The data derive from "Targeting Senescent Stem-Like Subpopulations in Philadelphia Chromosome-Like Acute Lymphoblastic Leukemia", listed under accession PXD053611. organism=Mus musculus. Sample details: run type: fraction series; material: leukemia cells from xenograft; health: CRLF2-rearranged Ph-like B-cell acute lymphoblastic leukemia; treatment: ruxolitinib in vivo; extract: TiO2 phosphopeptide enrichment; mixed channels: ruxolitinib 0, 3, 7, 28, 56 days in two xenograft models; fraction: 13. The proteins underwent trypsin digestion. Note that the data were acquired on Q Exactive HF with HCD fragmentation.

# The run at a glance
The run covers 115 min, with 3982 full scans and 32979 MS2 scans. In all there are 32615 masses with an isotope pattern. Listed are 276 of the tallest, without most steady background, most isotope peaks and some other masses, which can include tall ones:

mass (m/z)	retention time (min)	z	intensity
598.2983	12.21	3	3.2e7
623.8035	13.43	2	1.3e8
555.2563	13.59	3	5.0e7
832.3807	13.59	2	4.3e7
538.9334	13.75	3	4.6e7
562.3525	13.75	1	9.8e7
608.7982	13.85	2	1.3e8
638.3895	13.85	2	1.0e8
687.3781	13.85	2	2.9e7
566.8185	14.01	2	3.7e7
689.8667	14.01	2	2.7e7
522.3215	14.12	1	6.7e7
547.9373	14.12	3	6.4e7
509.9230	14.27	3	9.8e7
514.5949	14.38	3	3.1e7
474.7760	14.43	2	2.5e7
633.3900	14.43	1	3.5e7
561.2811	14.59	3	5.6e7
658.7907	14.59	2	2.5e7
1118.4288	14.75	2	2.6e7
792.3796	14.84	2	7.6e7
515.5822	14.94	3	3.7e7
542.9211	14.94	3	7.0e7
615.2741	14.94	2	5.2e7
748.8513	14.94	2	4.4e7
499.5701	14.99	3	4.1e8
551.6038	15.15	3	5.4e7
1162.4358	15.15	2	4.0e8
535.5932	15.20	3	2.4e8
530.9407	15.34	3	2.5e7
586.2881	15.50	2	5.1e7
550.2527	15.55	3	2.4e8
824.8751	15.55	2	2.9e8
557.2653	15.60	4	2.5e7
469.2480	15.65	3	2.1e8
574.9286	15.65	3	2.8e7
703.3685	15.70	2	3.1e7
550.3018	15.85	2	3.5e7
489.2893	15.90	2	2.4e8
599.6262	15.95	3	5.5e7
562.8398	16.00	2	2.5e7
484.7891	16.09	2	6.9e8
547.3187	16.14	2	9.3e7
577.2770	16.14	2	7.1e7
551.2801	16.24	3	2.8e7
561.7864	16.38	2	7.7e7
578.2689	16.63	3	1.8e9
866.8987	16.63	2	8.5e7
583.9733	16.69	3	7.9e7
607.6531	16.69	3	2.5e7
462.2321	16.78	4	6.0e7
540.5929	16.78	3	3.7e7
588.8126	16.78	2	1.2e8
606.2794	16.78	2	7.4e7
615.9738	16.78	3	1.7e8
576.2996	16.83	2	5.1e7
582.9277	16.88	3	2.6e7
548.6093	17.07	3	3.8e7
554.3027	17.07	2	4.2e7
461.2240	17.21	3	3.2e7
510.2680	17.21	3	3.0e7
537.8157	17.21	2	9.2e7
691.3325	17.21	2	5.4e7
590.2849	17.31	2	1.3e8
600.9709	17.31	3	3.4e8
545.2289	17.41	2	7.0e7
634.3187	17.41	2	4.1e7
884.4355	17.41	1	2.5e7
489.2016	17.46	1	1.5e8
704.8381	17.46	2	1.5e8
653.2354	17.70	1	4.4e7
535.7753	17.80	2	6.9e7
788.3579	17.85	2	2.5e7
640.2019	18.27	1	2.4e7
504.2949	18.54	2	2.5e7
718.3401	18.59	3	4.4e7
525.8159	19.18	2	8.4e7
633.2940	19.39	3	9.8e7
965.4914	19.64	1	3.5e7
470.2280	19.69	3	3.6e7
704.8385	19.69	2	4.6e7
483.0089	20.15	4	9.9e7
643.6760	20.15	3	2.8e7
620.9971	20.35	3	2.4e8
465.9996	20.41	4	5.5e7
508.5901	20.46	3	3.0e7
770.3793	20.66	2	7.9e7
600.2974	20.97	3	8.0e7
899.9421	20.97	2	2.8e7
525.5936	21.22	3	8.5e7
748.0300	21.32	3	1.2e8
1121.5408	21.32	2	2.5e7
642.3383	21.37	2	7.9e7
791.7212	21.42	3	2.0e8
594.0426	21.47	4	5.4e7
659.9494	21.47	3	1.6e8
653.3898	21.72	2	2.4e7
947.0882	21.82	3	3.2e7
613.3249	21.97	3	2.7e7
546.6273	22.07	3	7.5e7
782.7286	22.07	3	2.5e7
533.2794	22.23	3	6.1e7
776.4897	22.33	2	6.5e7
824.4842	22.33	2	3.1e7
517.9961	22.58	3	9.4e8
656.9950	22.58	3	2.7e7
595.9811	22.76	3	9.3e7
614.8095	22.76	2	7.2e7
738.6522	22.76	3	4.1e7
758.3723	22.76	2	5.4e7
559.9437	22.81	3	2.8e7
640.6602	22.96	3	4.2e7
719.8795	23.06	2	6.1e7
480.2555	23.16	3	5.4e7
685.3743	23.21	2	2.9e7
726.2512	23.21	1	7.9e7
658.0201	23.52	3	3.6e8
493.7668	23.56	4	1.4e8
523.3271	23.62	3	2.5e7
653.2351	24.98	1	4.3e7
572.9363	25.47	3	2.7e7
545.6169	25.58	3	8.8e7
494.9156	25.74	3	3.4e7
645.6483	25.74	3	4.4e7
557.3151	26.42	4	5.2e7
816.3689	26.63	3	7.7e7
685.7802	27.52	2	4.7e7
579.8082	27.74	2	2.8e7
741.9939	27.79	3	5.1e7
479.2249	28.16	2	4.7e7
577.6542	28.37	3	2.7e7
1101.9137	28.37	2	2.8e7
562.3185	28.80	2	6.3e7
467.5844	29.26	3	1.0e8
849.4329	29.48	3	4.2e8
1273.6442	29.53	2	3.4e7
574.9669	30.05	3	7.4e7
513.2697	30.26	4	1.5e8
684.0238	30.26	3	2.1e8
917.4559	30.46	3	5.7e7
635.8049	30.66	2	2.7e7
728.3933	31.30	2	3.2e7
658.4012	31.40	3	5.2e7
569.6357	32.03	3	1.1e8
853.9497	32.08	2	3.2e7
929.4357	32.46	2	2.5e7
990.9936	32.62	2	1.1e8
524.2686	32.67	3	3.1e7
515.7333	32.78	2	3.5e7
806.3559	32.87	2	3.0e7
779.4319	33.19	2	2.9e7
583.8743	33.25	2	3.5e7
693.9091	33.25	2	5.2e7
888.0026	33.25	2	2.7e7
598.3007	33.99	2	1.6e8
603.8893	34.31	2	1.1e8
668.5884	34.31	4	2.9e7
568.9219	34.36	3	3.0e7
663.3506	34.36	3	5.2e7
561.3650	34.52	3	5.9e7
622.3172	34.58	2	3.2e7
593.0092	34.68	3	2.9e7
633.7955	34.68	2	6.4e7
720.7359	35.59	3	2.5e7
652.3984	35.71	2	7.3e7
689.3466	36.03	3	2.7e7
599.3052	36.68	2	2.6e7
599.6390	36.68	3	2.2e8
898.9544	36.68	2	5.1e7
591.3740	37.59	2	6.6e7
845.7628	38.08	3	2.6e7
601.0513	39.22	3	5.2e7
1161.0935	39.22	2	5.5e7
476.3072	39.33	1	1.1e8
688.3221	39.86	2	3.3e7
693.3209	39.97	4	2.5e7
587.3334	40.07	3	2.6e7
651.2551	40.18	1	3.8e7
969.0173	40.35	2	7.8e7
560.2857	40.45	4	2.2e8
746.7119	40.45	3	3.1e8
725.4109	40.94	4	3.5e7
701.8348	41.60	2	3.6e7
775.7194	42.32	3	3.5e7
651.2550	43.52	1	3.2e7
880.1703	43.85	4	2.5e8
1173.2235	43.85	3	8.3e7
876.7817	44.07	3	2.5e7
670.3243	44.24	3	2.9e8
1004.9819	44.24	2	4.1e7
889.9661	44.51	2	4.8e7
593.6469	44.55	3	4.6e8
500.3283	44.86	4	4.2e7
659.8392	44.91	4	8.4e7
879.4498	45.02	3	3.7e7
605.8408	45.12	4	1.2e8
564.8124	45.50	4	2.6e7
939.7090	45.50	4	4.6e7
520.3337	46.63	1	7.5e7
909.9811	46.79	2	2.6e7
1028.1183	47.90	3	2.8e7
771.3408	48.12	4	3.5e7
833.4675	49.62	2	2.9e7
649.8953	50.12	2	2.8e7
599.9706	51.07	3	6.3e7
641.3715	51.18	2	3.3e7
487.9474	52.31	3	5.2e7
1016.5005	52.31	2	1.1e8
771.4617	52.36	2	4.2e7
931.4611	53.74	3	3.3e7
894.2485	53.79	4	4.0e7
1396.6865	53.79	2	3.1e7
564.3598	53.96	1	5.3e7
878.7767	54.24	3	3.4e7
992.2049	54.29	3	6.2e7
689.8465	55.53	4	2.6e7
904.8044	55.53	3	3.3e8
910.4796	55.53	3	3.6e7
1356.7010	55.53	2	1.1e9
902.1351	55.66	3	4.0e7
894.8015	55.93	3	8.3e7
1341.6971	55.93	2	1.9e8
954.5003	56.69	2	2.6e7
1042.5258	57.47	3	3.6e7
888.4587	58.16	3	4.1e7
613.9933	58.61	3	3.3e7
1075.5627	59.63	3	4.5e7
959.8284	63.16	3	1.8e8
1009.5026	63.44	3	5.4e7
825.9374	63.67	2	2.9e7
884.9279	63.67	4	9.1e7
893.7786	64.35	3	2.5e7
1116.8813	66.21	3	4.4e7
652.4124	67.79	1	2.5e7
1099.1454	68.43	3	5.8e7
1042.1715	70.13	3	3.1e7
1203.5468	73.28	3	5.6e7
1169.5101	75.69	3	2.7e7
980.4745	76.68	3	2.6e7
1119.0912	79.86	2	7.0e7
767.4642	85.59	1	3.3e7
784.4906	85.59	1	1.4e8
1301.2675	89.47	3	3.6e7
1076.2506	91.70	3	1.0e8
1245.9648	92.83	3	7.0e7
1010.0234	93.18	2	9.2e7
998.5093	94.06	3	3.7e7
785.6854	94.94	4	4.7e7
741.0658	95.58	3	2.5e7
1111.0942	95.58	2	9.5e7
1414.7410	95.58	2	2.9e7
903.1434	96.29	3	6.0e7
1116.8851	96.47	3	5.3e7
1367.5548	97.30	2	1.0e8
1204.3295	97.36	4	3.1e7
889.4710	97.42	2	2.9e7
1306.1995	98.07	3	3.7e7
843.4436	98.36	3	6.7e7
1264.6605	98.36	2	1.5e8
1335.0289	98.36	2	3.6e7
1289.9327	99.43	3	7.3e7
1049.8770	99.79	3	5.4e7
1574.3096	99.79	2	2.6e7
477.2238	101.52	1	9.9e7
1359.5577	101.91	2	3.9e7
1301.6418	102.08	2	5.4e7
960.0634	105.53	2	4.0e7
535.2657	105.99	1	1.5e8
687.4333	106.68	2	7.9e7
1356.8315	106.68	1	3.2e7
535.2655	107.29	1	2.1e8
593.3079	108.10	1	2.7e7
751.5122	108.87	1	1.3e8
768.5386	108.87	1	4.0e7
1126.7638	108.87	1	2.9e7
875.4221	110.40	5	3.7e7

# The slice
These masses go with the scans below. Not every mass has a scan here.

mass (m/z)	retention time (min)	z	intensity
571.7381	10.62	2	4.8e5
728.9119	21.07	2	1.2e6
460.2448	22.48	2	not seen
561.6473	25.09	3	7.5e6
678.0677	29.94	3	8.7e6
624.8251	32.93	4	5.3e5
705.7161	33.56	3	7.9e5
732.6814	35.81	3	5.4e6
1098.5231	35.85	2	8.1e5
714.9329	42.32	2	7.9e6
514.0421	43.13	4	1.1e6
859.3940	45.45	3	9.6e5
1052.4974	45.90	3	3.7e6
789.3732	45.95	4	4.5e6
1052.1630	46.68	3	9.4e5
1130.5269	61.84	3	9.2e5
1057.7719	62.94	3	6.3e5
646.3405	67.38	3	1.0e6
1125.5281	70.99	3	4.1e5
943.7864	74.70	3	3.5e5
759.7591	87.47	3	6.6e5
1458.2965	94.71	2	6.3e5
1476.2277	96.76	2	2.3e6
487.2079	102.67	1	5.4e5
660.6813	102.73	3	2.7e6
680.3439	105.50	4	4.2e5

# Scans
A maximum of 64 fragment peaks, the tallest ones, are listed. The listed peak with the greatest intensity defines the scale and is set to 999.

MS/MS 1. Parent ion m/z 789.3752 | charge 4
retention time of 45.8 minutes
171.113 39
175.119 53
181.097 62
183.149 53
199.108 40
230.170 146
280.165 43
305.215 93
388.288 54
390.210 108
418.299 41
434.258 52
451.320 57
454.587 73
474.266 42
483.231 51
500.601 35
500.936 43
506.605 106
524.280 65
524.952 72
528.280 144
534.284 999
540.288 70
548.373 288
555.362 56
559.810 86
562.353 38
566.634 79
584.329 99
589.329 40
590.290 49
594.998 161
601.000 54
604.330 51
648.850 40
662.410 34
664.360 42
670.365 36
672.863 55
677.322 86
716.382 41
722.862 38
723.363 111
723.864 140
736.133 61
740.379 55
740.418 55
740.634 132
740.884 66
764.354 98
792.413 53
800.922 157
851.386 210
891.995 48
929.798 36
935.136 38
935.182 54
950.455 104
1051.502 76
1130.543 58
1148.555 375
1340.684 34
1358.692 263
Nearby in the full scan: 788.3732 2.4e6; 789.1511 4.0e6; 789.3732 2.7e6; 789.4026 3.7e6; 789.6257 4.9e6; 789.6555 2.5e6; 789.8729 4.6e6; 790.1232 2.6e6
Proposed sequence: (+304.21)-LREQGTESRS(+79.97)ST(+79.97)PLPTVSSSAENTR
ID confidence: 0.30
Not ruled out: (+304.21)-LREQGTESRSS(+79.97)T(+79.97)PLPTVSSSAENTR (0.25); (+304.21)-LREQGTES(+79.97)RSST(+79.97)PLPTVSSSAENTR (0.20); (+304.21)-LREQGTESRS(+79.97)S(+79.97)TPLPTVSSSAENTR (0.10)
Ions assigned for the first candidate: 175.119 [y1]; 305.215 [intact tag]; 390.210 [y3]; 418.299 [b1]; 454.587 [b9+++]; 559.810 [b7++]; 590.290 [y5]; 672.863 [b9-NH3++]; 677.322 [y6]; 764.354 [y7]; 851.386 [y8]; 950.455 [y9]; 1051.502 [y10]; 1130.543 [y11-H2O]; 1148.555 [y11]; 1340.684 [y13-H2O]; 1358.692 [y13]

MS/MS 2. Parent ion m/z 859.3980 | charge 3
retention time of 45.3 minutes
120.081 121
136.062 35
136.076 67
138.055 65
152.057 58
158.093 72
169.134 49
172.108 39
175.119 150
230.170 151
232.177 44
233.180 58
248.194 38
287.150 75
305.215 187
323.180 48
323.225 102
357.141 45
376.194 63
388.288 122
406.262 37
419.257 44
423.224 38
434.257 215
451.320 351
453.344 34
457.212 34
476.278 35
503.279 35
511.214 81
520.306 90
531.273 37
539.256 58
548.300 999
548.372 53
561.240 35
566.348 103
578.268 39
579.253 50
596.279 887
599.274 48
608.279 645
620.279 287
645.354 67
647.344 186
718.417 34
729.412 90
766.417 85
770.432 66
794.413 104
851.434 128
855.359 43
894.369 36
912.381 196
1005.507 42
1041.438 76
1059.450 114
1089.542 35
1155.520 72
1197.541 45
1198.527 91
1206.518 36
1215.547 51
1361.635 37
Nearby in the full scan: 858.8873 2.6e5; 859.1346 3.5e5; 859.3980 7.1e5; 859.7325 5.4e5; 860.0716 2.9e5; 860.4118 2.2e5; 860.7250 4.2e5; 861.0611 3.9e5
Proposed sequence: (+304.21)-GGGGNFGPGPGSN(+0.98)FRGGSDGYGSGR
ID confidence: 0.99
Not ruled out: -
Ions assigned: 120.081 [imm F]; 136.076 [imm Y]; 158.093 [y1-NH3]; 175.119 [y1]; 305.215 [intact tag]; 357.141 [internal PGSN(+0.98)]; 376.194 [y4]; 419.257 [b2]; 476.278 [b3]; 511.214 [internal PGPGSN(+0.98)]; 539.256 [y5]; 578.268 [y6-H2O]; 579.253 [y6-NH3]; 596.279 [y6]; 599.274 [y12-H2O++]; 608.279 [y12++]; 647.344 [b5]; 766.417 [a6]; 794.413 [b6]; 851.434 [b7]; 855.359 [y9]; 894.369 [y10-H2O]; 912.381 [y10]; 1005.507 [b9]; 1197.541 [y12-H2O]; 1198.527 [y12-NH3]; 1215.547 [y12]; 1361.635 [b13]

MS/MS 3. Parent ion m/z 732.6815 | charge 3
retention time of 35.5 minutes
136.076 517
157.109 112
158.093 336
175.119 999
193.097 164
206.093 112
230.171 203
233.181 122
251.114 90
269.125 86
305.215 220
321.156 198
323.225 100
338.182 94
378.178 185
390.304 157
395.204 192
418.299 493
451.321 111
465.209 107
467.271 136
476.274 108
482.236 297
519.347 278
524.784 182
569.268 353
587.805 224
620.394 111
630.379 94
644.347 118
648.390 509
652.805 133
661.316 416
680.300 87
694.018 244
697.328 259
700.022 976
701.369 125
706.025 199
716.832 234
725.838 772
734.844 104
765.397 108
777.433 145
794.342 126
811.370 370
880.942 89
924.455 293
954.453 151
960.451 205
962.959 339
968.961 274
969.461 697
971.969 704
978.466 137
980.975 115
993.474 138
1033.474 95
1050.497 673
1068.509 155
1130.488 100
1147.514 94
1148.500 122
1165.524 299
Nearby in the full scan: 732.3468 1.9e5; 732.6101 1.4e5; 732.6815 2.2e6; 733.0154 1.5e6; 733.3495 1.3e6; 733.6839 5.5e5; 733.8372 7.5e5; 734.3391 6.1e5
Proposed sequence: (+304.21)-LTEERDGS(+79.97)LNQSSGYR
ID confidence: 0.99
Not ruled out: -
Ions assigned: 136.076 [imm Y]; 157.109 [y1-H2O]; 158.093 [y1-NH3]; 175.119 [y1]; 305.215 [intact tag]; 321.156 [y2-NH3]; 338.182 [y2]; 378.178 [y3-NH3]; 390.304 [a1]; 395.204 [y3]; 418.299 [b1]; 465.209 [y4-NH3]; 467.271 [b5++]; 482.236 [y4]; 519.347 [b2]; 524.784 [b6++]; 569.268 [y5]; 587.805 [b8-H3PO4++]; 620.394 [a3]; 630.379 [b3-H2O]; 644.347 [b9-H3PO4++]; 648.390 [b3]; 661.316 [y12-H3PO4++]; 680.300 [y6-NH3]; 697.328 [y6]; 700.022 [prec-H3PO4+++]; 701.369 [b10-H3PO4++]; 725.838 [y13-H3PO4++]; 765.397 [b11-H3PO4++]; 777.433 [b4]; 794.342 [y7-NH3]; 811.370 [y7]; 880.942 [b14-H3PO4++]; 924.455 [y8]; 993.474 [y9-H3PO4]; 1050.497 [y10-H3PO4]; 1165.524 [y11-H3PO4]

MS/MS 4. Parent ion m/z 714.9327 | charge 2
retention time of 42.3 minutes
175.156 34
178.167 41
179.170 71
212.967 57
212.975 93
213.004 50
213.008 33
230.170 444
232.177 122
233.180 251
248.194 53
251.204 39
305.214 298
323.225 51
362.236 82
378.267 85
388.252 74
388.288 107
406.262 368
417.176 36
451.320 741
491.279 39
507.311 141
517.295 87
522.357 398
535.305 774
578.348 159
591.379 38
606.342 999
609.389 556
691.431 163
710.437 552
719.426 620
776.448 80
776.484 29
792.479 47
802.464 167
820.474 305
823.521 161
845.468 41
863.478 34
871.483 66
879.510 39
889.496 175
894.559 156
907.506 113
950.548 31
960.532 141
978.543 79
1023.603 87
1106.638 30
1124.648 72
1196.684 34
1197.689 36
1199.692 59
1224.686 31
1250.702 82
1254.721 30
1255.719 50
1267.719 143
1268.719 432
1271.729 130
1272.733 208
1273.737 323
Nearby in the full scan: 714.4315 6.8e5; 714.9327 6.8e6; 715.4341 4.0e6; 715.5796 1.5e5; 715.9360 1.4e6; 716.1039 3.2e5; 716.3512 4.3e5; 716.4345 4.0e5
Proposed sequence: (+304.21)-TEALTSAK(+304.21)
ID confidence: 0.99
Not ruled out: -
Ions assigned: 305.214 [intact tag]; 378.267 [a1]; 406.262 [b1]; 451.320 [y1]; 507.311 [a2]; 517.295 [b2-H2O]; 522.357 [y2]; 535.305 [b2]; 578.348 [a3]; 591.379 [y3-H2O]; 606.342 [b3]; 609.389 [y3]; 691.431 [a4]; 710.437 [y4]; 719.426 [b4]; 792.479 [a5]; 802.464 [b5-H2O]; 820.474 [b5]; 823.521 [y5]; 879.510 [a6]; 889.496 [b6-H2O]; 894.559 [y6]; 907.506 [b6]; 950.548 [a7]; 960.532 [b7-H2O]; 978.543 [b7]; 1023.603 [y7]

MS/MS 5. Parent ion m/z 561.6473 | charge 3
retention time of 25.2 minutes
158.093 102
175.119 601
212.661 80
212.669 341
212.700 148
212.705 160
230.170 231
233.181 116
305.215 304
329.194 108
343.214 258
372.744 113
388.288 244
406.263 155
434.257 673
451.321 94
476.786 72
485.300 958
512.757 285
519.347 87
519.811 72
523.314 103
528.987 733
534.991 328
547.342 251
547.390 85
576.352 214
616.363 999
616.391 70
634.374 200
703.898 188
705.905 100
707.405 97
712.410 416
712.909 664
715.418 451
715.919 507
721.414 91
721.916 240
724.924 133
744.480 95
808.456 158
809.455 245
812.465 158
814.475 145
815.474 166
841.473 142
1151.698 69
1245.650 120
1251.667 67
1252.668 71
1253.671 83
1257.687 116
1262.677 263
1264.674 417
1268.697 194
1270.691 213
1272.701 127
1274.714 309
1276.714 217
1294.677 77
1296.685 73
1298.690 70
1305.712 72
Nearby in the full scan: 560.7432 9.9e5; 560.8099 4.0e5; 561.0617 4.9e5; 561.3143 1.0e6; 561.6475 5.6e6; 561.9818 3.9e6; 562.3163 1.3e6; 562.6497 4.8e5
Proposed sequence: (+304.21)-ELS(+79.97)PQHK(+304.21)R
ID confidence: 0.70
Not ruled out: -
Ions assigned: 158.093 [y1-NH3]; 175.119 [y1]; 305.215 [intact tag]; 372.744 [y3++]; 406.263 [a1]; 434.257 [b1]; 476.786 [y5-NH3++]; 485.300 [y5++]; 519.347 [a2]; 519.811 [y6-H3PO4++]; 528.987 [prec-H3PO4+++]; 547.342 [b2]; 576.352 [y7-H3PO4++]; 616.363 [b3-H3PO4]; 744.480 [y3]; 841.473 [b5-H3PO4]; 1151.698 [y7-H3PO4]

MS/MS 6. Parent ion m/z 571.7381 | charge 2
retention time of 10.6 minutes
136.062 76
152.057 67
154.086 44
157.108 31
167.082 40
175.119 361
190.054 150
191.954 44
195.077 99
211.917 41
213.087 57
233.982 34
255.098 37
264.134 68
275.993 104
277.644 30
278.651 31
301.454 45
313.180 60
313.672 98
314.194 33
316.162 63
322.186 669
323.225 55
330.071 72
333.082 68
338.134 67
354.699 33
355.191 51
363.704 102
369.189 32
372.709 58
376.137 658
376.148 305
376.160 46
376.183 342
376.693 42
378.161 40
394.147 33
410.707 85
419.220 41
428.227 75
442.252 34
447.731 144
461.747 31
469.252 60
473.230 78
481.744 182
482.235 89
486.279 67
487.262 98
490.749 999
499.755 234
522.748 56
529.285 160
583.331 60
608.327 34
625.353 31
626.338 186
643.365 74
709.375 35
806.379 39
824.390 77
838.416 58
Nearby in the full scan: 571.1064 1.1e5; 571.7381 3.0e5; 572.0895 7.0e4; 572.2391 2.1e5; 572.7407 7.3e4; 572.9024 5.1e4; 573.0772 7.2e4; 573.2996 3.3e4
Proposed sequence: (+42.01)-M(+15.99)ET(+79.97)PSQRR
ID confidence: 0.99
Not ruled out: -
Ions assigned: 157.108 [y1-H2O]; 175.119 [y1]; 190.054 [b1]; 255.098 [b2-CH4SO]; 313.180 [y5-H2O++]; 313.672 [y5-NH3++]; 314.194 [y2-NH3]; 322.186 [y5++]; 363.704 [y6-H3PO4++]; 428.227 [y7-H3PO4++]; 442.252 [y3-NH3]; 469.252 [internal PSQR]; 522.748 [prec-H3PO4++]; 529.285 [y4-NH3]; 625.353 [y5-H2O]; 626.338 [y5-NH3]; 643.365 [y5]

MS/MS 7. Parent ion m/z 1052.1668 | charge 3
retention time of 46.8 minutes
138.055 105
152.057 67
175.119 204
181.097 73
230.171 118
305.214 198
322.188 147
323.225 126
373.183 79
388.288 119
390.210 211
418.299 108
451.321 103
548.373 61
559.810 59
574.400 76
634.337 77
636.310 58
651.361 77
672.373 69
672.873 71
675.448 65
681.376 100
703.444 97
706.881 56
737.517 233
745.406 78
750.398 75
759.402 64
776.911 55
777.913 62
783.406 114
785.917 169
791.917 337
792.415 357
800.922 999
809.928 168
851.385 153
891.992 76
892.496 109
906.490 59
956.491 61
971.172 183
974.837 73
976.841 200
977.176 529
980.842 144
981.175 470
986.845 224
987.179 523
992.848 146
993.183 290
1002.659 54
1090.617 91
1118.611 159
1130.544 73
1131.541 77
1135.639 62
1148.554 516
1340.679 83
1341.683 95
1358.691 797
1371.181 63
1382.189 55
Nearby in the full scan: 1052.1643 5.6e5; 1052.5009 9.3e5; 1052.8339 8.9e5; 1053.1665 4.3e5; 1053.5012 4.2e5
Proposed sequence: (+304.21)-LREQGTESRSS(+79.97)T(+79.97)PLPTVSSSAENTR
ID confidence: 0.55
Not ruled out: (+304.21)-LREQGTESRS(+79.97)ST(+79.97)PLPTVSSSAENTR (0.20); (+304.21)-LREQGTES(+79.97)RSST(+79.97)PLPTVSSSAENTR (0.10)
Ions assigned for the first candidate: 175.119 [y1]; 305.214 [intact tag]; 373.183 [y3-NH3]; 390.210 [y3]; 418.299 [b1]; 559.810 [b7++]; 574.400 [b2]; 672.373 [b9-H2O++]; 672.873 [b9-H2O++ M+1]; 675.448 [a3]; 681.376 [b9++]; 703.444 [b3]; 759.402 [b11-H3PO4++]; 851.385 [y8]; 1090.617 [a7]; 1118.611 [b7]; 1130.544 [y11-H2O]; 1131.541 [y11-H2O M+1]; 1148.554 [y11]; 1340.679 [y13-H2O]; 1341.683 [y13-H2O M+1]; 1358.691 [y13]

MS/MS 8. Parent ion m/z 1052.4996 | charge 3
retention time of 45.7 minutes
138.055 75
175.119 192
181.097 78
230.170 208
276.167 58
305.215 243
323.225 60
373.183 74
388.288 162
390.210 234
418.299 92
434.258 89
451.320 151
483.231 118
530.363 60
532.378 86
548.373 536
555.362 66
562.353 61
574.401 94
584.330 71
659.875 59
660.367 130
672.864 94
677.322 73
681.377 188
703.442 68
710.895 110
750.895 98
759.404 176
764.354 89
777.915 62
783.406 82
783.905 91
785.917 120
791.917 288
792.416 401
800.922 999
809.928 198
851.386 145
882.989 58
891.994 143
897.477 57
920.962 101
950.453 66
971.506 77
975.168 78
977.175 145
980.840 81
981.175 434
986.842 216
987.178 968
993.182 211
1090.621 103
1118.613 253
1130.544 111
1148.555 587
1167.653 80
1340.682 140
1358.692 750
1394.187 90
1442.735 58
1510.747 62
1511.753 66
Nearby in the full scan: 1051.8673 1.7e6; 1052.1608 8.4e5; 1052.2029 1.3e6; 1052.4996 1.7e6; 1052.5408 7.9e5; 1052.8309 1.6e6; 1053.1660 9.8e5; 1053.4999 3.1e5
Proposed sequence: (+304.21)-LREQGTESRSS(+79.97)T(+79.97)PLPTVSSSAENTR as its M+1 isotope
ID confidence: 0.70
Not ruled out: (+304.21)-LREQGTESRS(+79.97)ST(+79.97)PLPTVSSSAENTR as its M+1 isotope (0.20)
Ions assigned for the first candidate: 175.119 [y1]; 276.167 [y2]; 305.215 [intact tag]; 373.183 [y3-NH3]; 390.210 [y3]; 418.299 [b1]; 574.401 [b2]; 672.864 [b9-NH3++]; 677.322 [y6]; 681.377 [b9++]; 703.442 [b3]; 759.404 [b11-H3PO4++]; 764.354 [y7]; 851.386 [y8]; 950.453 [y9]; 1090.621 [a7]; 1118.613 [b7]; 1130.544 [y11-H2O]; 1148.555 [y11]; 1340.682 [y13-H2O]; 1358.692 [y13]

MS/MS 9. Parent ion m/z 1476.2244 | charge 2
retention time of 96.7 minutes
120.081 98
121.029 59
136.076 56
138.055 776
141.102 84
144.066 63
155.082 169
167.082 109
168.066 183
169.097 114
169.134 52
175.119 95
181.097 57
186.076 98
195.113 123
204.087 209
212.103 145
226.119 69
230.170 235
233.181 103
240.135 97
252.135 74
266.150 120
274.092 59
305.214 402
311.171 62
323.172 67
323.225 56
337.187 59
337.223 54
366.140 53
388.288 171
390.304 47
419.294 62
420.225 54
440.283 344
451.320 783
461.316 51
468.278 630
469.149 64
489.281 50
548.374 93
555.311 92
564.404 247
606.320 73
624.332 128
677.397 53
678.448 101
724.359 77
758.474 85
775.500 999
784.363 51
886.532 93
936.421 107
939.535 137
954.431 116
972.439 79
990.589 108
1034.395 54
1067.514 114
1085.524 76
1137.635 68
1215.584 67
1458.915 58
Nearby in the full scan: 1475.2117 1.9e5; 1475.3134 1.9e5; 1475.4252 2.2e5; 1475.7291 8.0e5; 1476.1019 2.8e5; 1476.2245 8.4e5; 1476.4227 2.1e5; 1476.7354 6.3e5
Proposed sequence: (+304.21)-YSS(+79.97)C(+57.02)STIFLDDSTVSQPNLK(+304.21) as its M+1 isotope
ID confidence: 0.65
Not ruled out: (+304.21)-YSSC(+57.02)S(+79.97)TIFLDDSTVSQPNLK(+304.21) as its M+1 isotope (0.15); (+304.21)-YSSC(+57.02)ST(+79.97)IFLDDSTVSQPNLK(+304.21) as its M+1 isotope (0.10)
Ions assigned for the first candidate: 120.081 [imm F]; 136.076 [imm Y]; 212.103 [internal PN]; 226.119 [internal QP]; 305.214 [intact tag]; 440.283 [a1]; 451.320 [y1]; 468.278 [b1]; 555.311 [b2]; 564.404 [y2]; 624.332 [b3-H3PO4]; 678.448 [y3]; 758.474 [y4-NH3]; 775.500 [y4]; 784.363 [b4-H3PO4]; 886.532 [y5-NH3]; 972.439 [b6-H3PO4]; 990.589 [y6]; 1085.524 [b7-H3PO4]

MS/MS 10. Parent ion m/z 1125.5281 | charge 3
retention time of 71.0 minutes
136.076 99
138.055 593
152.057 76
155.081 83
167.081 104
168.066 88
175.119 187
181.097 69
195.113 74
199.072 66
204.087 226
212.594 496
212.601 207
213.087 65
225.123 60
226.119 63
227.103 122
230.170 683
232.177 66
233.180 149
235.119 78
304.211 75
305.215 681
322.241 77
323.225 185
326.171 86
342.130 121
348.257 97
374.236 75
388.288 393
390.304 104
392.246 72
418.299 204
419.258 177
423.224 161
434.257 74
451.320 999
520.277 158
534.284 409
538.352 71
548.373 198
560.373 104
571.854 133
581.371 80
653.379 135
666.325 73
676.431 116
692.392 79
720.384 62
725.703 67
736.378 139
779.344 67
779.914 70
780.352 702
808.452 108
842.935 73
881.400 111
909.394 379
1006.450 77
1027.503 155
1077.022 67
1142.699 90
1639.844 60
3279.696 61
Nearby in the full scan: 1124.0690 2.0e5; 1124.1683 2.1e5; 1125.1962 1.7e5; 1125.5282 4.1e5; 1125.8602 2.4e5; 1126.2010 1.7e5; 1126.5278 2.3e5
Proposed sequence: (+304.21)-NDMDEPPPLDYGS(+79.97)GEDDGK(+304.21)SDK(+304.21) as its M+1 isotope
ID confidence: 0.85
Not ruled out: (+304.21)-NDMDEPPPLDY(+79.97)GSGEDDGK(+304.21)SDK(+304.21) as its M+1 isotope (0.05)
Ions assigned for the first candidate: 136.076 [imm Y]; 305.215 [intact tag]; 326.171 [internal PLD]; 342.130 [internal DEP]; 419.258 [b1]; 423.224 [internal PPLD]; 451.320 [y1]; 520.277 [internal PPPLD]; 534.284 [b2]; 571.854 [y5++]; 653.379 [y3]; 692.392 [internal DGK(+304.21)S]; 720.384 [internal DDGK(+304.21)]; 779.914 [y9++]; 780.352 [b4]; 842.935 [y11-H3PO4++]; 881.400 [a5]; 909.394 [b5]; 1006.450 [b6]; 1142.699 [y5]

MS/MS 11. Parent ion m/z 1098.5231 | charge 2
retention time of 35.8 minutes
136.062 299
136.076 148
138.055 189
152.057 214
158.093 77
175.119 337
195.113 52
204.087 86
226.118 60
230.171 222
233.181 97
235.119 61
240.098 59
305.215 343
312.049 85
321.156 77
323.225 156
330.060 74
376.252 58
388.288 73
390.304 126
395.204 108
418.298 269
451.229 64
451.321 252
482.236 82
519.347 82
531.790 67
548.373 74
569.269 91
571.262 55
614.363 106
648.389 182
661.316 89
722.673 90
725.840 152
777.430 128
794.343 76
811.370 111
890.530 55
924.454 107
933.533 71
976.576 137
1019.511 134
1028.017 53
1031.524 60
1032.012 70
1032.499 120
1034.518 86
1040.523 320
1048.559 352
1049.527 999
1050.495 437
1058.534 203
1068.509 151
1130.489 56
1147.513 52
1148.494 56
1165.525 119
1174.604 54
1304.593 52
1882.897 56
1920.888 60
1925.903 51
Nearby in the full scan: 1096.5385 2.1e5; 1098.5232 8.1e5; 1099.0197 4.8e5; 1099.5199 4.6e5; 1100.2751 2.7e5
The same neutral mass as scan 3, in a different charge state and at about the same time. The peaks in common include that scan's b3, b4, y1, y3, y4, y5, y7 and y8.
Proposed sequence: (+304.21)-LTEERDGS(+79.97)LNQSSGYR
ID confidence: 0.99
Not ruled out: -
Ions assigned: 136.076 [imm Y]; 158.093 [y1-NH3]; 175.119 [y1]; 305.215 [intact tag]; 321.156 [y2-NH3]; 390.304 [a1]; 395.204 [y3]; 418.298 [b1]; 482.236 [y4]; 519.347 [b2]; 569.269 [y5]; 648.389 [b3]; 661.316 [y12-H3PO4++]; 725.840 [y13-H3PO4++]; 777.430 [b4]; 794.343 [y7-NH3]; 811.370 [y7]; 924.454 [y8]; 933.533 [b5]; 1048.559 [b6]; 1049.527 [prec-H3PO4++]; 1050.495 [y10-H3PO4]; 1165.525 [y11-H3PO4]; 1174.604 [b8-H3PO4]

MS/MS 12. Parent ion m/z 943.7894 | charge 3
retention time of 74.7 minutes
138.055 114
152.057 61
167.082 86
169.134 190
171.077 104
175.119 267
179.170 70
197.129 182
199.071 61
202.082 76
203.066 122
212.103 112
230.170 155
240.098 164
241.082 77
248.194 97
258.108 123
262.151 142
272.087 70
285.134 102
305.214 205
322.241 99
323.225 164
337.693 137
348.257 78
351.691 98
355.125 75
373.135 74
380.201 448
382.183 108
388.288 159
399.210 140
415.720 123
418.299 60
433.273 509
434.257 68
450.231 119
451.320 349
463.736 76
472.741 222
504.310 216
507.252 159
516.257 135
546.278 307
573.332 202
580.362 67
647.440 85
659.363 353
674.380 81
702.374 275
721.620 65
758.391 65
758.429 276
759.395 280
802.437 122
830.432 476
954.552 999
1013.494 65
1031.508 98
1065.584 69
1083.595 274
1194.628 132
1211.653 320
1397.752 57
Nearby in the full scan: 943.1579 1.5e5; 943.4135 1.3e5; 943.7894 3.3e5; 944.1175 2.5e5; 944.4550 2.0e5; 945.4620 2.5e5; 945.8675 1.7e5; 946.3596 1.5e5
Proposed sequence: (+304.21)-QAS(+79.97)EGANSTSDSVQEPVVLFHSR
ID confidence: 0.99
Not ruled out: -
Ions assigned: 169.134 [internal PV-CO]; 175.119 [y1]; 197.129 [internal PV]; 202.082 [internal NS]; 203.066 [internal SD]; 240.098 [internal QE-H2O]; 258.108 [internal QE]; 262.151 [y2]; 285.134 [internal FH]; 305.214 [intact tag]; 382.183 [y3-NH3]; 399.210 [y3]; 433.273 [b1]; 504.310 [b2]; 546.278 [y4]; 573.332 [b3-H3PO4]; 659.363 [y5]; 702.374 [b4-H3PO4]; 758.429 [y6]; 759.395 [b5-H3PO4]; 830.432 [b6-H3PO4]; 954.552 [y8]; 1031.508 [b8-H3PO4]; 1065.584 [y9-H2O]; 1083.595 [y9]; 1194.628 [y10-NH3]; 1211.653 [y10]; 1397.752 [y12]

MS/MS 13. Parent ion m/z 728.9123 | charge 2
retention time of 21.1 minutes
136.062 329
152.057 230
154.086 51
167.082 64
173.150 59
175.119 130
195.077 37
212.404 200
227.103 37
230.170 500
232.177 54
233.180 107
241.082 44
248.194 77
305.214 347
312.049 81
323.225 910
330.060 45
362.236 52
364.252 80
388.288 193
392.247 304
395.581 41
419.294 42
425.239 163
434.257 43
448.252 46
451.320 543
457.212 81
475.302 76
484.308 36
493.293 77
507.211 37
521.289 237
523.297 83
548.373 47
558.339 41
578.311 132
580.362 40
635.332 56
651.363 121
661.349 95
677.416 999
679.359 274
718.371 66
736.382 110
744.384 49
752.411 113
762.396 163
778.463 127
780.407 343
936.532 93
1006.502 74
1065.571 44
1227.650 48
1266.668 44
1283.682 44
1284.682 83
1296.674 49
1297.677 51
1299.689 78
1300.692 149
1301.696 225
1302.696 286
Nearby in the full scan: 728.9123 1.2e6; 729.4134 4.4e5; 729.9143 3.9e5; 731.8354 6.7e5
Proposed sequence: (+304.21)-SEGTTPEK(+304.21)
ID confidence: 0.99
Not ruled out: -
Ions assigned: 305.214 [intact tag]; 364.252 [a1]; 392.247 [b1]; 451.320 [y1]; 493.293 [a2]; 521.289 [b2]; 578.311 [b3]; 580.362 [y2]; 651.363 [a4]; 661.349 [b4-H2O]; 677.416 [y3]; 679.359 [b4]; 752.411 [a5]; 762.396 [b5-H2O]; 778.463 [y4]; 780.407 [b5]; 936.532 [y6]; 1006.502 [b7]; 1065.571 [y7]

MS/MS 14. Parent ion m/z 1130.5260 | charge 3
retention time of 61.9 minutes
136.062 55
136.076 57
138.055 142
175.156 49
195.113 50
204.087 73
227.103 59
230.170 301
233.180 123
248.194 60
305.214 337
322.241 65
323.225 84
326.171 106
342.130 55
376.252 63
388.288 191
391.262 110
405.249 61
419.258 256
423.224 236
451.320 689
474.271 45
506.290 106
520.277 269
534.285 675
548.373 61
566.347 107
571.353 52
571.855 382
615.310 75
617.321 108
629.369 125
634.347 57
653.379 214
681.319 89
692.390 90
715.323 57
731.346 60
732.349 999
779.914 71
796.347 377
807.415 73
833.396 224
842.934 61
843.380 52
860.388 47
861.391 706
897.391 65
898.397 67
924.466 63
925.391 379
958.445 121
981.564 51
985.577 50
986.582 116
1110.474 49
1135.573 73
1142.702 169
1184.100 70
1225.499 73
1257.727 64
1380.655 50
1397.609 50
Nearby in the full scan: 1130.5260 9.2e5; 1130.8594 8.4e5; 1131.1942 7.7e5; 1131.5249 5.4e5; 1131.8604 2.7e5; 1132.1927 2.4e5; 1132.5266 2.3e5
Proposed sequence: (+304.21)-NDM(+15.99)DEPPPLDYGS(+79.97)GEDDGK(+304.21)SDK(+304.21)
ID confidence: 0.99
Not ruled out: -
Ions assigned: 136.076 [imm Y]; 195.113 [internal PP]; 227.103 [internal EP]; 305.214 [intact tag]; 326.171 [internal PLD]; 342.130 [internal DEP]; 391.262 [a1]; 405.249 [internal PPPL]; 419.258 [b1]; 423.224 [internal PPLD]; 451.320 [y1]; 506.290 [a2]; 520.277 [internal PPPLD]; 534.285 [b2]; 566.347 [y2]; 571.855 [y5++]; 617.321 [b3-CH4SO]; 629.369 [y6++]; 653.379 [y3]; 681.319 [b3]; 692.390 [internal DGK(+304.21)S]; 732.349 [b4-CH4SO]; 779.914 [y9++]; 796.347 [b4]; 842.934 [y11-H3PO4++]; 861.391 [b5-CH4SO]; 897.391 [a5]; 898.397 [a5 M+1]; 924.466 [y12-H3PO4++]; 925.391 [b5]; 958.445 [b6-CH4SO]; 1135.573 [y16-H3PO4++]; 1142.702 [y5]; 1184.100 [y17-H3PO4++]; 1257.727 [y6]; 1380.655 [b10-CH4SO]

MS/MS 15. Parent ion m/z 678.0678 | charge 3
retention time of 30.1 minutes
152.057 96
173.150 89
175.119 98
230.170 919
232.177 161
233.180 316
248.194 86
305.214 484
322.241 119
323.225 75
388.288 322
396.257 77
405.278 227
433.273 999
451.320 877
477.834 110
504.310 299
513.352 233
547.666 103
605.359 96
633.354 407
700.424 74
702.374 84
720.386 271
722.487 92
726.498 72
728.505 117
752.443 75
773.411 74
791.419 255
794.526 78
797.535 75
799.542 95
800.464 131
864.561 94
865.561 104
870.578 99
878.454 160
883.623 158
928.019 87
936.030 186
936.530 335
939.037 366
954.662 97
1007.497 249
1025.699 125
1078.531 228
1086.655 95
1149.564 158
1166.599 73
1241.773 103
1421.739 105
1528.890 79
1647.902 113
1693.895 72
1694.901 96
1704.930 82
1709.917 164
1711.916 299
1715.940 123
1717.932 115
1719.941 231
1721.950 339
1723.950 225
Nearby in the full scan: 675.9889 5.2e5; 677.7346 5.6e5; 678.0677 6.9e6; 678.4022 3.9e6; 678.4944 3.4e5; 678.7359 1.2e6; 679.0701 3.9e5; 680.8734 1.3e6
Proposed sequence: (+304.21)-QAESASEAAK(+304.21)K(+304.21)
ID confidence: 0.99
Not ruled out: -
Ions assigned: 305.214 [intact tag]; 405.278 [a1]; 433.273 [b1]; 451.320 [y1]; 477.834 [y3++]; 504.310 [b2]; 513.352 [y4++]; 605.359 [a3]; 633.354 [b3]; 700.424 [y8++]; 702.374 [b4-H2O]; 720.386 [b4]; 773.411 [b5-H2O]; 791.419 [b5]; 800.464 [y10++]; 878.454 [b6]; 883.623 [y2]; 954.662 [y3]; 1007.497 [b7]; 1025.699 [y4]; 1078.531 [b8]; 1149.564 [b9]; 1241.773 [y6]; 1528.890 [y9]

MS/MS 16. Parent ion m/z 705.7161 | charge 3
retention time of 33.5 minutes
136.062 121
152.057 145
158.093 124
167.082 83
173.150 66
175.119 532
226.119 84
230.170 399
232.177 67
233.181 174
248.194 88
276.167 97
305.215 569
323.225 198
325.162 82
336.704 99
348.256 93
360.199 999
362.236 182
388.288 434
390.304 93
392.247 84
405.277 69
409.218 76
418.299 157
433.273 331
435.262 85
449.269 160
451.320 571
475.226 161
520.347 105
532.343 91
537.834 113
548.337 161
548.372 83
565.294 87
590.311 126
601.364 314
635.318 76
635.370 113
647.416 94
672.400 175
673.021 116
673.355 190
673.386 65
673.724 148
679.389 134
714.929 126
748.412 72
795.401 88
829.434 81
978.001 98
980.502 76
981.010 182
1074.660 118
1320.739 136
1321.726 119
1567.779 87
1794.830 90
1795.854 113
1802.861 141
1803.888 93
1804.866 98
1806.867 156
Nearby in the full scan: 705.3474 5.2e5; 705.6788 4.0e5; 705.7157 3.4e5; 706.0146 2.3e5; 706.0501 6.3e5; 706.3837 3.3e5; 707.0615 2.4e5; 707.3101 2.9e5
Proposed sequence: (+304.21)-GSVSC(+57.02)PTC(+57.02)QAVGRK(+304.21)
ID confidence: 0.80
Not ruled out: -
Ions assigned: 305.215 [intact tag]; 362.236 [b1]; 449.269 [b2]; 451.320 [y1]; 520.347 [a3]; 548.337 [b3]; 635.370 [b4]; 647.416 [y3-NH3]; 795.401 [b5]; 1320.739 [y9]

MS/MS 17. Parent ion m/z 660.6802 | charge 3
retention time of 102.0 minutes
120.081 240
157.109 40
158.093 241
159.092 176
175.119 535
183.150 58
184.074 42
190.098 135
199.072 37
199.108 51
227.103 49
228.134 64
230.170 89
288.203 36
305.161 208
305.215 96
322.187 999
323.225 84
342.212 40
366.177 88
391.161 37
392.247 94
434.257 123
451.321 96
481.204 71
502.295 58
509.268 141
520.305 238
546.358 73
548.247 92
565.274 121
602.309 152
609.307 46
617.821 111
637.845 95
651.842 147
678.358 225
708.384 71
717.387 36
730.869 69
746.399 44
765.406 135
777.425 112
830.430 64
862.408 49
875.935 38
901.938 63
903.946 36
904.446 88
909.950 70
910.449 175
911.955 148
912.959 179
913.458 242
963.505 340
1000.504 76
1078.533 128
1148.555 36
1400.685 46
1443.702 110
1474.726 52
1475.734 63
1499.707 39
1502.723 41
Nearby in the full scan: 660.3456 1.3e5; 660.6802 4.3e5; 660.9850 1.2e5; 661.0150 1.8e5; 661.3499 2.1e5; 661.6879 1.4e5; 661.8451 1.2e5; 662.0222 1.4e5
Proposed sequence: (+304.21)-SQPERDWVLNEFR
ID confidence: 0.99
Not ruled out: -
Ions assigned: 120.081 [imm F]; 157.109 [y1-H2O]; 158.093 [y1-NH3]; 159.092 [imm W]; 175.119 [y1]; 199.108 [internal PE-CO]; 227.103 [internal PE]; 228.134 [internal LN]; 305.161 [y2-NH3]; 305.215 [intact tag]; 322.187 [y2]; 391.161 [internal NEF]; 392.247 [b1]; 502.295 [b2-H2O]; 509.268 [b6++]; 520.305 [b2]; 548.247 [y4-NH3]; 565.274 [y4]; 602.309 [b7++]; 609.307 [y9-NH3++]; 617.821 [y9++]; 651.842 [b8++]; 678.358 [y5]; 708.384 [b9++]; 730.869 [y11++]; 746.399 [b4]; 765.406 [b10++]; 777.425 [y6]; 963.505 [y7]; 1000.504 [b6-NH3]; 1078.533 [y8]; 1443.702 [y11-NH3]

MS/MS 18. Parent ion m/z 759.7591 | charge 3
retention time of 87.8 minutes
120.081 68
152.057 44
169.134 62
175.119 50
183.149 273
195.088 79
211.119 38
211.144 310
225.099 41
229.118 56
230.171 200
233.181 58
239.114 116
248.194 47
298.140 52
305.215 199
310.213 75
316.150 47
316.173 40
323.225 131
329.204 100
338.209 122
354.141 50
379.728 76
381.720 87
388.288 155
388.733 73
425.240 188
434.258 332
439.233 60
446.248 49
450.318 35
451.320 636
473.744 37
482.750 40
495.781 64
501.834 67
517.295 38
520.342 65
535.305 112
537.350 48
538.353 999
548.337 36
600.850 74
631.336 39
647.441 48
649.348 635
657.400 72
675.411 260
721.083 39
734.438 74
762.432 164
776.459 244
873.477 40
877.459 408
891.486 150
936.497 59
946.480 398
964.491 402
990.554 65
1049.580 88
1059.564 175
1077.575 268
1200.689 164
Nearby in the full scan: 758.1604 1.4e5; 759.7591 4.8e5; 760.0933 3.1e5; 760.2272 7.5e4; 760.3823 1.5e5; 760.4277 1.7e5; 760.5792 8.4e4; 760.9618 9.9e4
Proposed sequence: (+304.21)-EGASELVIDVIVNT(+79.97)K(+304.21) as its M+2 isotope
ID confidence: 0.30
Not ruled out: (+304.21)-EGASLEVIDVIVNT(+79.97)K(+304.21) as its M+2 isotope (0.20)
Ions assigned for the first candidate: 305.215 [intact tag]; 434.258 [b1]; 451.320 [y1]; 631.336 [b4-H2O]; 649.348 [b4]

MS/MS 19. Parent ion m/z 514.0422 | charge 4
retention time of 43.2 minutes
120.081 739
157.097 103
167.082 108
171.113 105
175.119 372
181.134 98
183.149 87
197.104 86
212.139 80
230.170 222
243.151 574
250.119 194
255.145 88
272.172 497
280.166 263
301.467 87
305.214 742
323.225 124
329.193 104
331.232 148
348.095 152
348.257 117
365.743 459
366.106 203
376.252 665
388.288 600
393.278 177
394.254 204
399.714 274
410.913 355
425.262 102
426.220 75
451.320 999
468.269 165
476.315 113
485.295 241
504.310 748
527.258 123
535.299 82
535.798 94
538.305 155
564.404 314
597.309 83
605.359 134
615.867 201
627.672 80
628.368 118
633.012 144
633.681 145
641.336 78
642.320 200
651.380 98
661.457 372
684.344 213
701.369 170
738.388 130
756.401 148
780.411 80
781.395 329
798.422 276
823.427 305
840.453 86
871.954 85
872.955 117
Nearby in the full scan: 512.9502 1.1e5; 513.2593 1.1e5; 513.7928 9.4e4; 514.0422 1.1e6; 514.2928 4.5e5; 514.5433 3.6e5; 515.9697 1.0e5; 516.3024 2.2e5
Proposed sequence: (+304.21)-AQFGDK(+304.21)PSEGRPR
ID confidence: 0.99
Not ruled out: -
Ions assigned: 120.081 [imm F]; 175.119 [y1]; 243.151 [y4++]; 255.145 [y2-NH3]; 272.172 [y2]; 305.214 [intact tag]; 348.257 [a1]; 376.252 [b1]; 399.714 [y7++]; 410.913 [y8+++]; 476.315 [a2]; 485.295 [y4]; 504.310 [b2]; 527.258 [internal PSEGR]; 597.309 [y5-NH3]; 605.359 [internal GDK(+304.21)]; 615.867 [y8++]; 628.368 [b6++]; 651.380 [b3]; 684.344 [y6-NH3]; 701.369 [y6]; 780.411 [y7-H2O]; 781.395 [y7-NH3]; 798.422 [y7]; 823.427 [b5]

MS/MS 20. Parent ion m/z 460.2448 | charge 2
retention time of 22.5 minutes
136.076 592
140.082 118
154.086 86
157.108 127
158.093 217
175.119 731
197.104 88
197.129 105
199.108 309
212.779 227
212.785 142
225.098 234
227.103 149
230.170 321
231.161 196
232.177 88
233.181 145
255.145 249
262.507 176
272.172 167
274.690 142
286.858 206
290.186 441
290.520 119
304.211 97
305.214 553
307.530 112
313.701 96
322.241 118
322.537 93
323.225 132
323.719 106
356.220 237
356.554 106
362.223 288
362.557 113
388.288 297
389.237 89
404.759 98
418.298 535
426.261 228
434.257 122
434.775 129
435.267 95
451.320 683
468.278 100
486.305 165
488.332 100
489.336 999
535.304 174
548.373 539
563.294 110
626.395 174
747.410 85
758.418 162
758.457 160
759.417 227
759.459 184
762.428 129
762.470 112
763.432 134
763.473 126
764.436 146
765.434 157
Proposed sequence: no peptide assigned

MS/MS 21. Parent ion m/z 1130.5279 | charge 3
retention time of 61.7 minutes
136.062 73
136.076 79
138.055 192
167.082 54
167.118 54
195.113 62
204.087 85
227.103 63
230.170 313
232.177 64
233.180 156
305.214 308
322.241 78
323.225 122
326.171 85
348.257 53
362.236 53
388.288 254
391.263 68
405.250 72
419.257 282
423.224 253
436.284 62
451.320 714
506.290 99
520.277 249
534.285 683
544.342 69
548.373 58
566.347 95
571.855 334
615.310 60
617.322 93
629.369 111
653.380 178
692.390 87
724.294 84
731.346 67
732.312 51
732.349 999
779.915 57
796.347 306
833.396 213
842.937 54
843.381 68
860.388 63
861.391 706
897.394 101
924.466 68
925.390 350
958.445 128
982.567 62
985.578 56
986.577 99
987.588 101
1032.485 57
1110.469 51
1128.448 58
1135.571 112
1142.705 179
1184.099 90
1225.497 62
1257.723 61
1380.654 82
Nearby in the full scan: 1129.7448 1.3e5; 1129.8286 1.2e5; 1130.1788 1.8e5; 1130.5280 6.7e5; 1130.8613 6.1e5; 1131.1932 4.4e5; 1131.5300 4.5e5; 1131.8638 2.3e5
The same precursor as scan 14 and at about the same time. The peaks in common include scan 14's y1, y2, y3, y5, y5++, y6, y6++ and y9++.
Proposed sequence: (+304.21)-NDM(+15.99)DEPPPLDYGS(+79.97)GEDDGK(+304.21)SDK(+304.21)
ID confidence: 0.99
Not ruled out: -
Ions assigned: 136.076 [imm Y]; 305.214 [intact tag]; 326.171 [internal PLD]; 391.263 [a1]; 405.250 [internal PPPL]; 419.257 [b1]; 423.224 [internal PPLD]; 451.320 [y1]; 506.290 [a2]; 520.277 [internal PPPLD]; 534.285 [b2]; 566.347 [y2]; 571.855 [y5++]; 617.322 [b3-CH4SO]; 629.369 [y6++]; 653.380 [y3]; 692.390 [internal DGK(+304.21)S]; 732.349 [b4-CH4SO]; 779.915 [y9++]; 796.347 [b4]; 842.937 [y11-H3PO4++]; 861.391 [b5-CH4SO]; 897.394 [a5]; 924.466 [y12-H3PO4++]; 925.390 [b5]; 958.445 [b6-CH4SO]; 1135.571 [y16-H3PO4++]; 1142.705 [y5]; 1184.099 [y17-H3PO4++]; 1257.723 [y6]; 1380.654 [b10-CH4SO]

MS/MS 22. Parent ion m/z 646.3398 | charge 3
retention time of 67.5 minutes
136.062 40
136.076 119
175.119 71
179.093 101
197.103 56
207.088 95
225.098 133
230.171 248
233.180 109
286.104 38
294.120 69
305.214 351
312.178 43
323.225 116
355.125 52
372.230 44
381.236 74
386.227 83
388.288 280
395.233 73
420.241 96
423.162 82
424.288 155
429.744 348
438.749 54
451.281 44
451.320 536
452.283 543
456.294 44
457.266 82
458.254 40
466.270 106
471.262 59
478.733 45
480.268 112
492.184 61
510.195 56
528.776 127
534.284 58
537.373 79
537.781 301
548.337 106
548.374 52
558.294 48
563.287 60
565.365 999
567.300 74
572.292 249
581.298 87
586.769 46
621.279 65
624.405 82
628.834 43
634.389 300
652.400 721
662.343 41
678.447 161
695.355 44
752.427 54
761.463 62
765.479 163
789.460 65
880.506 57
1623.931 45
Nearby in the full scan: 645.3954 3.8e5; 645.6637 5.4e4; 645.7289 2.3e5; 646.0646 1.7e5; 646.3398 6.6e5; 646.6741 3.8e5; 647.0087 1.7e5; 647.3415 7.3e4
Proposed sequence: (+304.21)-FLSHS(+79.97)TDSLNK(+304.21)
ID confidence: 0.95
Not ruled out: -
Ions assigned: 197.103 [internal SH-CO]; 207.088 [internal SH-H2O]; 225.098 [internal SH]; 305.214 [intact tag]; 386.227 [b4-H2O++]; 395.233 [b4++]; 424.288 [a1]; 429.744 [b5-H3PO4++]; 451.320 [y1]; 452.283 [b1]; 478.733 [b5++]; 480.268 [b6-H3PO4++]; 537.373 [a2]; 537.781 [b7-H3PO4++]; 548.337 [y2-NH3]; 565.365 [b2]; 581.298 [b8-H3PO4++]; 586.769 [b7++]; 621.279 [b8-H2O++]; 624.405 [a3]; 634.389 [b3-H2O]; 652.400 [b3]; 678.447 [y3]; 761.463 [a4]; 765.479 [y4]; 789.460 [b4]; 880.506 [y5]

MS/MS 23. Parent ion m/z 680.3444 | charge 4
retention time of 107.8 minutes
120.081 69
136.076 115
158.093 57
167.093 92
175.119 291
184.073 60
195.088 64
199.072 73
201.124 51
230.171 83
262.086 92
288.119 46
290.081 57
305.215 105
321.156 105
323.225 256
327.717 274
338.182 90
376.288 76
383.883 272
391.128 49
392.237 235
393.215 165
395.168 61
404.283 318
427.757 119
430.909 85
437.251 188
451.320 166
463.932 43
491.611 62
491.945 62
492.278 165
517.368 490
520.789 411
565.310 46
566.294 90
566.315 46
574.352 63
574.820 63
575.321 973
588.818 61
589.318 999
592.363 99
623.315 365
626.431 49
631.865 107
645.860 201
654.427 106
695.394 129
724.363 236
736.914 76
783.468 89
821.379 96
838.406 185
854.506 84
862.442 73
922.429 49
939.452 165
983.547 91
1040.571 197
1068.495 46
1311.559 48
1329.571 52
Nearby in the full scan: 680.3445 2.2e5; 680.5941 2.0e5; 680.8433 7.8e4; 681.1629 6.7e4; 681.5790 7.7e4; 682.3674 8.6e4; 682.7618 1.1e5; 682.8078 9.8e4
Proposed sequence: (+304.21)-VLHEAEGHIVTC(+57.02)ETNTGEVYR
ID confidence: 0.99
Not ruled out: -
Ions assigned: 136.076 [imm Y]; 158.093 [y1-NH3]; 167.093 [internal GH-CO]; 175.119 [y1]; 195.088 [internal GH]; 201.124 [internal VT]; 262.086 [internal TC(+57.02)]; 288.119 [internal TGE]; 290.081 [internal C(+57.02)E]; 305.215 [intact tag]; 321.156 [y2-NH3]; 327.717 [b3++]; 338.182 [y2]; 376.288 [a1]; 391.128 [internal TC(+57.02)E]; 392.237 [b4++]; 393.215 [b8+++]; 395.168 [internal AEGH]; 404.283 [b1]; 427.757 [b5++]; 430.909 [b9+++]; 437.251 [y3]; 463.932 [b10+++]; 492.278 [b6++]; 517.368 [b2]; 520.789 [b7++]; 566.294 [y4]; 589.318 [b8++]; 623.315 [y5]; 626.431 [a3]; 645.860 [b9++]; 654.427 [b3]; 695.394 [b10++]; 724.363 [y6]; 736.914 [b11-H2O++]; 783.468 [b4]; 821.379 [y7-NH3]; 838.406 [y7]; 854.506 [b5]; 922.429 [y8-NH3]; 939.452 [y8]; 983.547 [b6]; 1040.571 [b7]; 1068.495 [y9]; 1311.559 [y11-H2O]; 1329.571 [y11]

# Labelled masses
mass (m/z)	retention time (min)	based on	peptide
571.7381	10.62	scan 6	(+42.01)-M(+15.99)ET(+79.97)PSQRR
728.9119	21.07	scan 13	(+304.21)-SEGTTPEK(+304.21)
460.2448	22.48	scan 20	unknown
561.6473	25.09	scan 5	(+304.21)-ELS(+79.97)PQHK(+304.21)R (uncertain)
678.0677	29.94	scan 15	(+304.21)-QAESASEAAK(+304.21)K(+304.21)
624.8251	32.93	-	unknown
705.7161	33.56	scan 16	(+304.21)-GSVSC(+57.02)PTC(+57.02)QAVGRK(+304.21) (uncertain)
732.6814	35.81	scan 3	(+304.21)-LTEERDGS(+79.97)LNQSSGYR
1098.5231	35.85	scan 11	(+304.21)-LTEERDGS(+79.97)LNQSSGYR
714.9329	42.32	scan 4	(+304.21)-TEALTSAK(+304.21)
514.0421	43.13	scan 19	(+304.21)-AQFGDK(+304.21)PSEGRPR
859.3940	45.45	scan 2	(+304.21)-GGGGNFGPGPGSN(+0.98)FRGGSDGYGSGR
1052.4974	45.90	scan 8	(+304.21)-LREQGTESRSS(+79.97)T(+79.97)PLPTVSSSAENTR as its M+1 isotope (site uncertain)
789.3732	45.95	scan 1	(+304.21)-LREQGTESRS(+79.97)ST(+79.97)PLPTVSSSAENTR (only a guess)
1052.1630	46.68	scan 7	(+304.21)-LREQGTESRSS(+79.97)T(+79.97)PLPTVSSSAENTR (site uncertain)
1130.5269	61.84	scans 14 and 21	(+304.21)-NDM(+15.99)DEPPPLDYGS(+79.97)GEDDGK(+304.21)SDK(+304.21)
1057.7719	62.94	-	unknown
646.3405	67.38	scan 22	(+304.21)-FLSHS(+79.97)TDSLNK(+304.21)
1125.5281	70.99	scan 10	(+304.21)-NDMDEPPPLDYGS(+79.97)GEDDGK(+304.21)SDK(+304.21) as its M+1 isotope (site uncertain)
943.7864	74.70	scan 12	(+304.21)-QAS(+79.97)EGANSTSDSVQEPVVLFHSR
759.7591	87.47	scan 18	(+304.21)-EGASELVIDVIVNT(+79.97)K(+304.21) as its M+2 isotope (only a guess)
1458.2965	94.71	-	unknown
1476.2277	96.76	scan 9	(+304.21)-YSS(+79.97)C(+57.02)STIFLDDSTVSQPNLK(+304.21) as its M+1 isotope (site uncertain)
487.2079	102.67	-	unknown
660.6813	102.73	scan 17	(+304.21)-SQPERDWVLNEFR
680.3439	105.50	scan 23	(+304.21)-VLHEAEGHIVTC(+57.02)ETNTGEVYR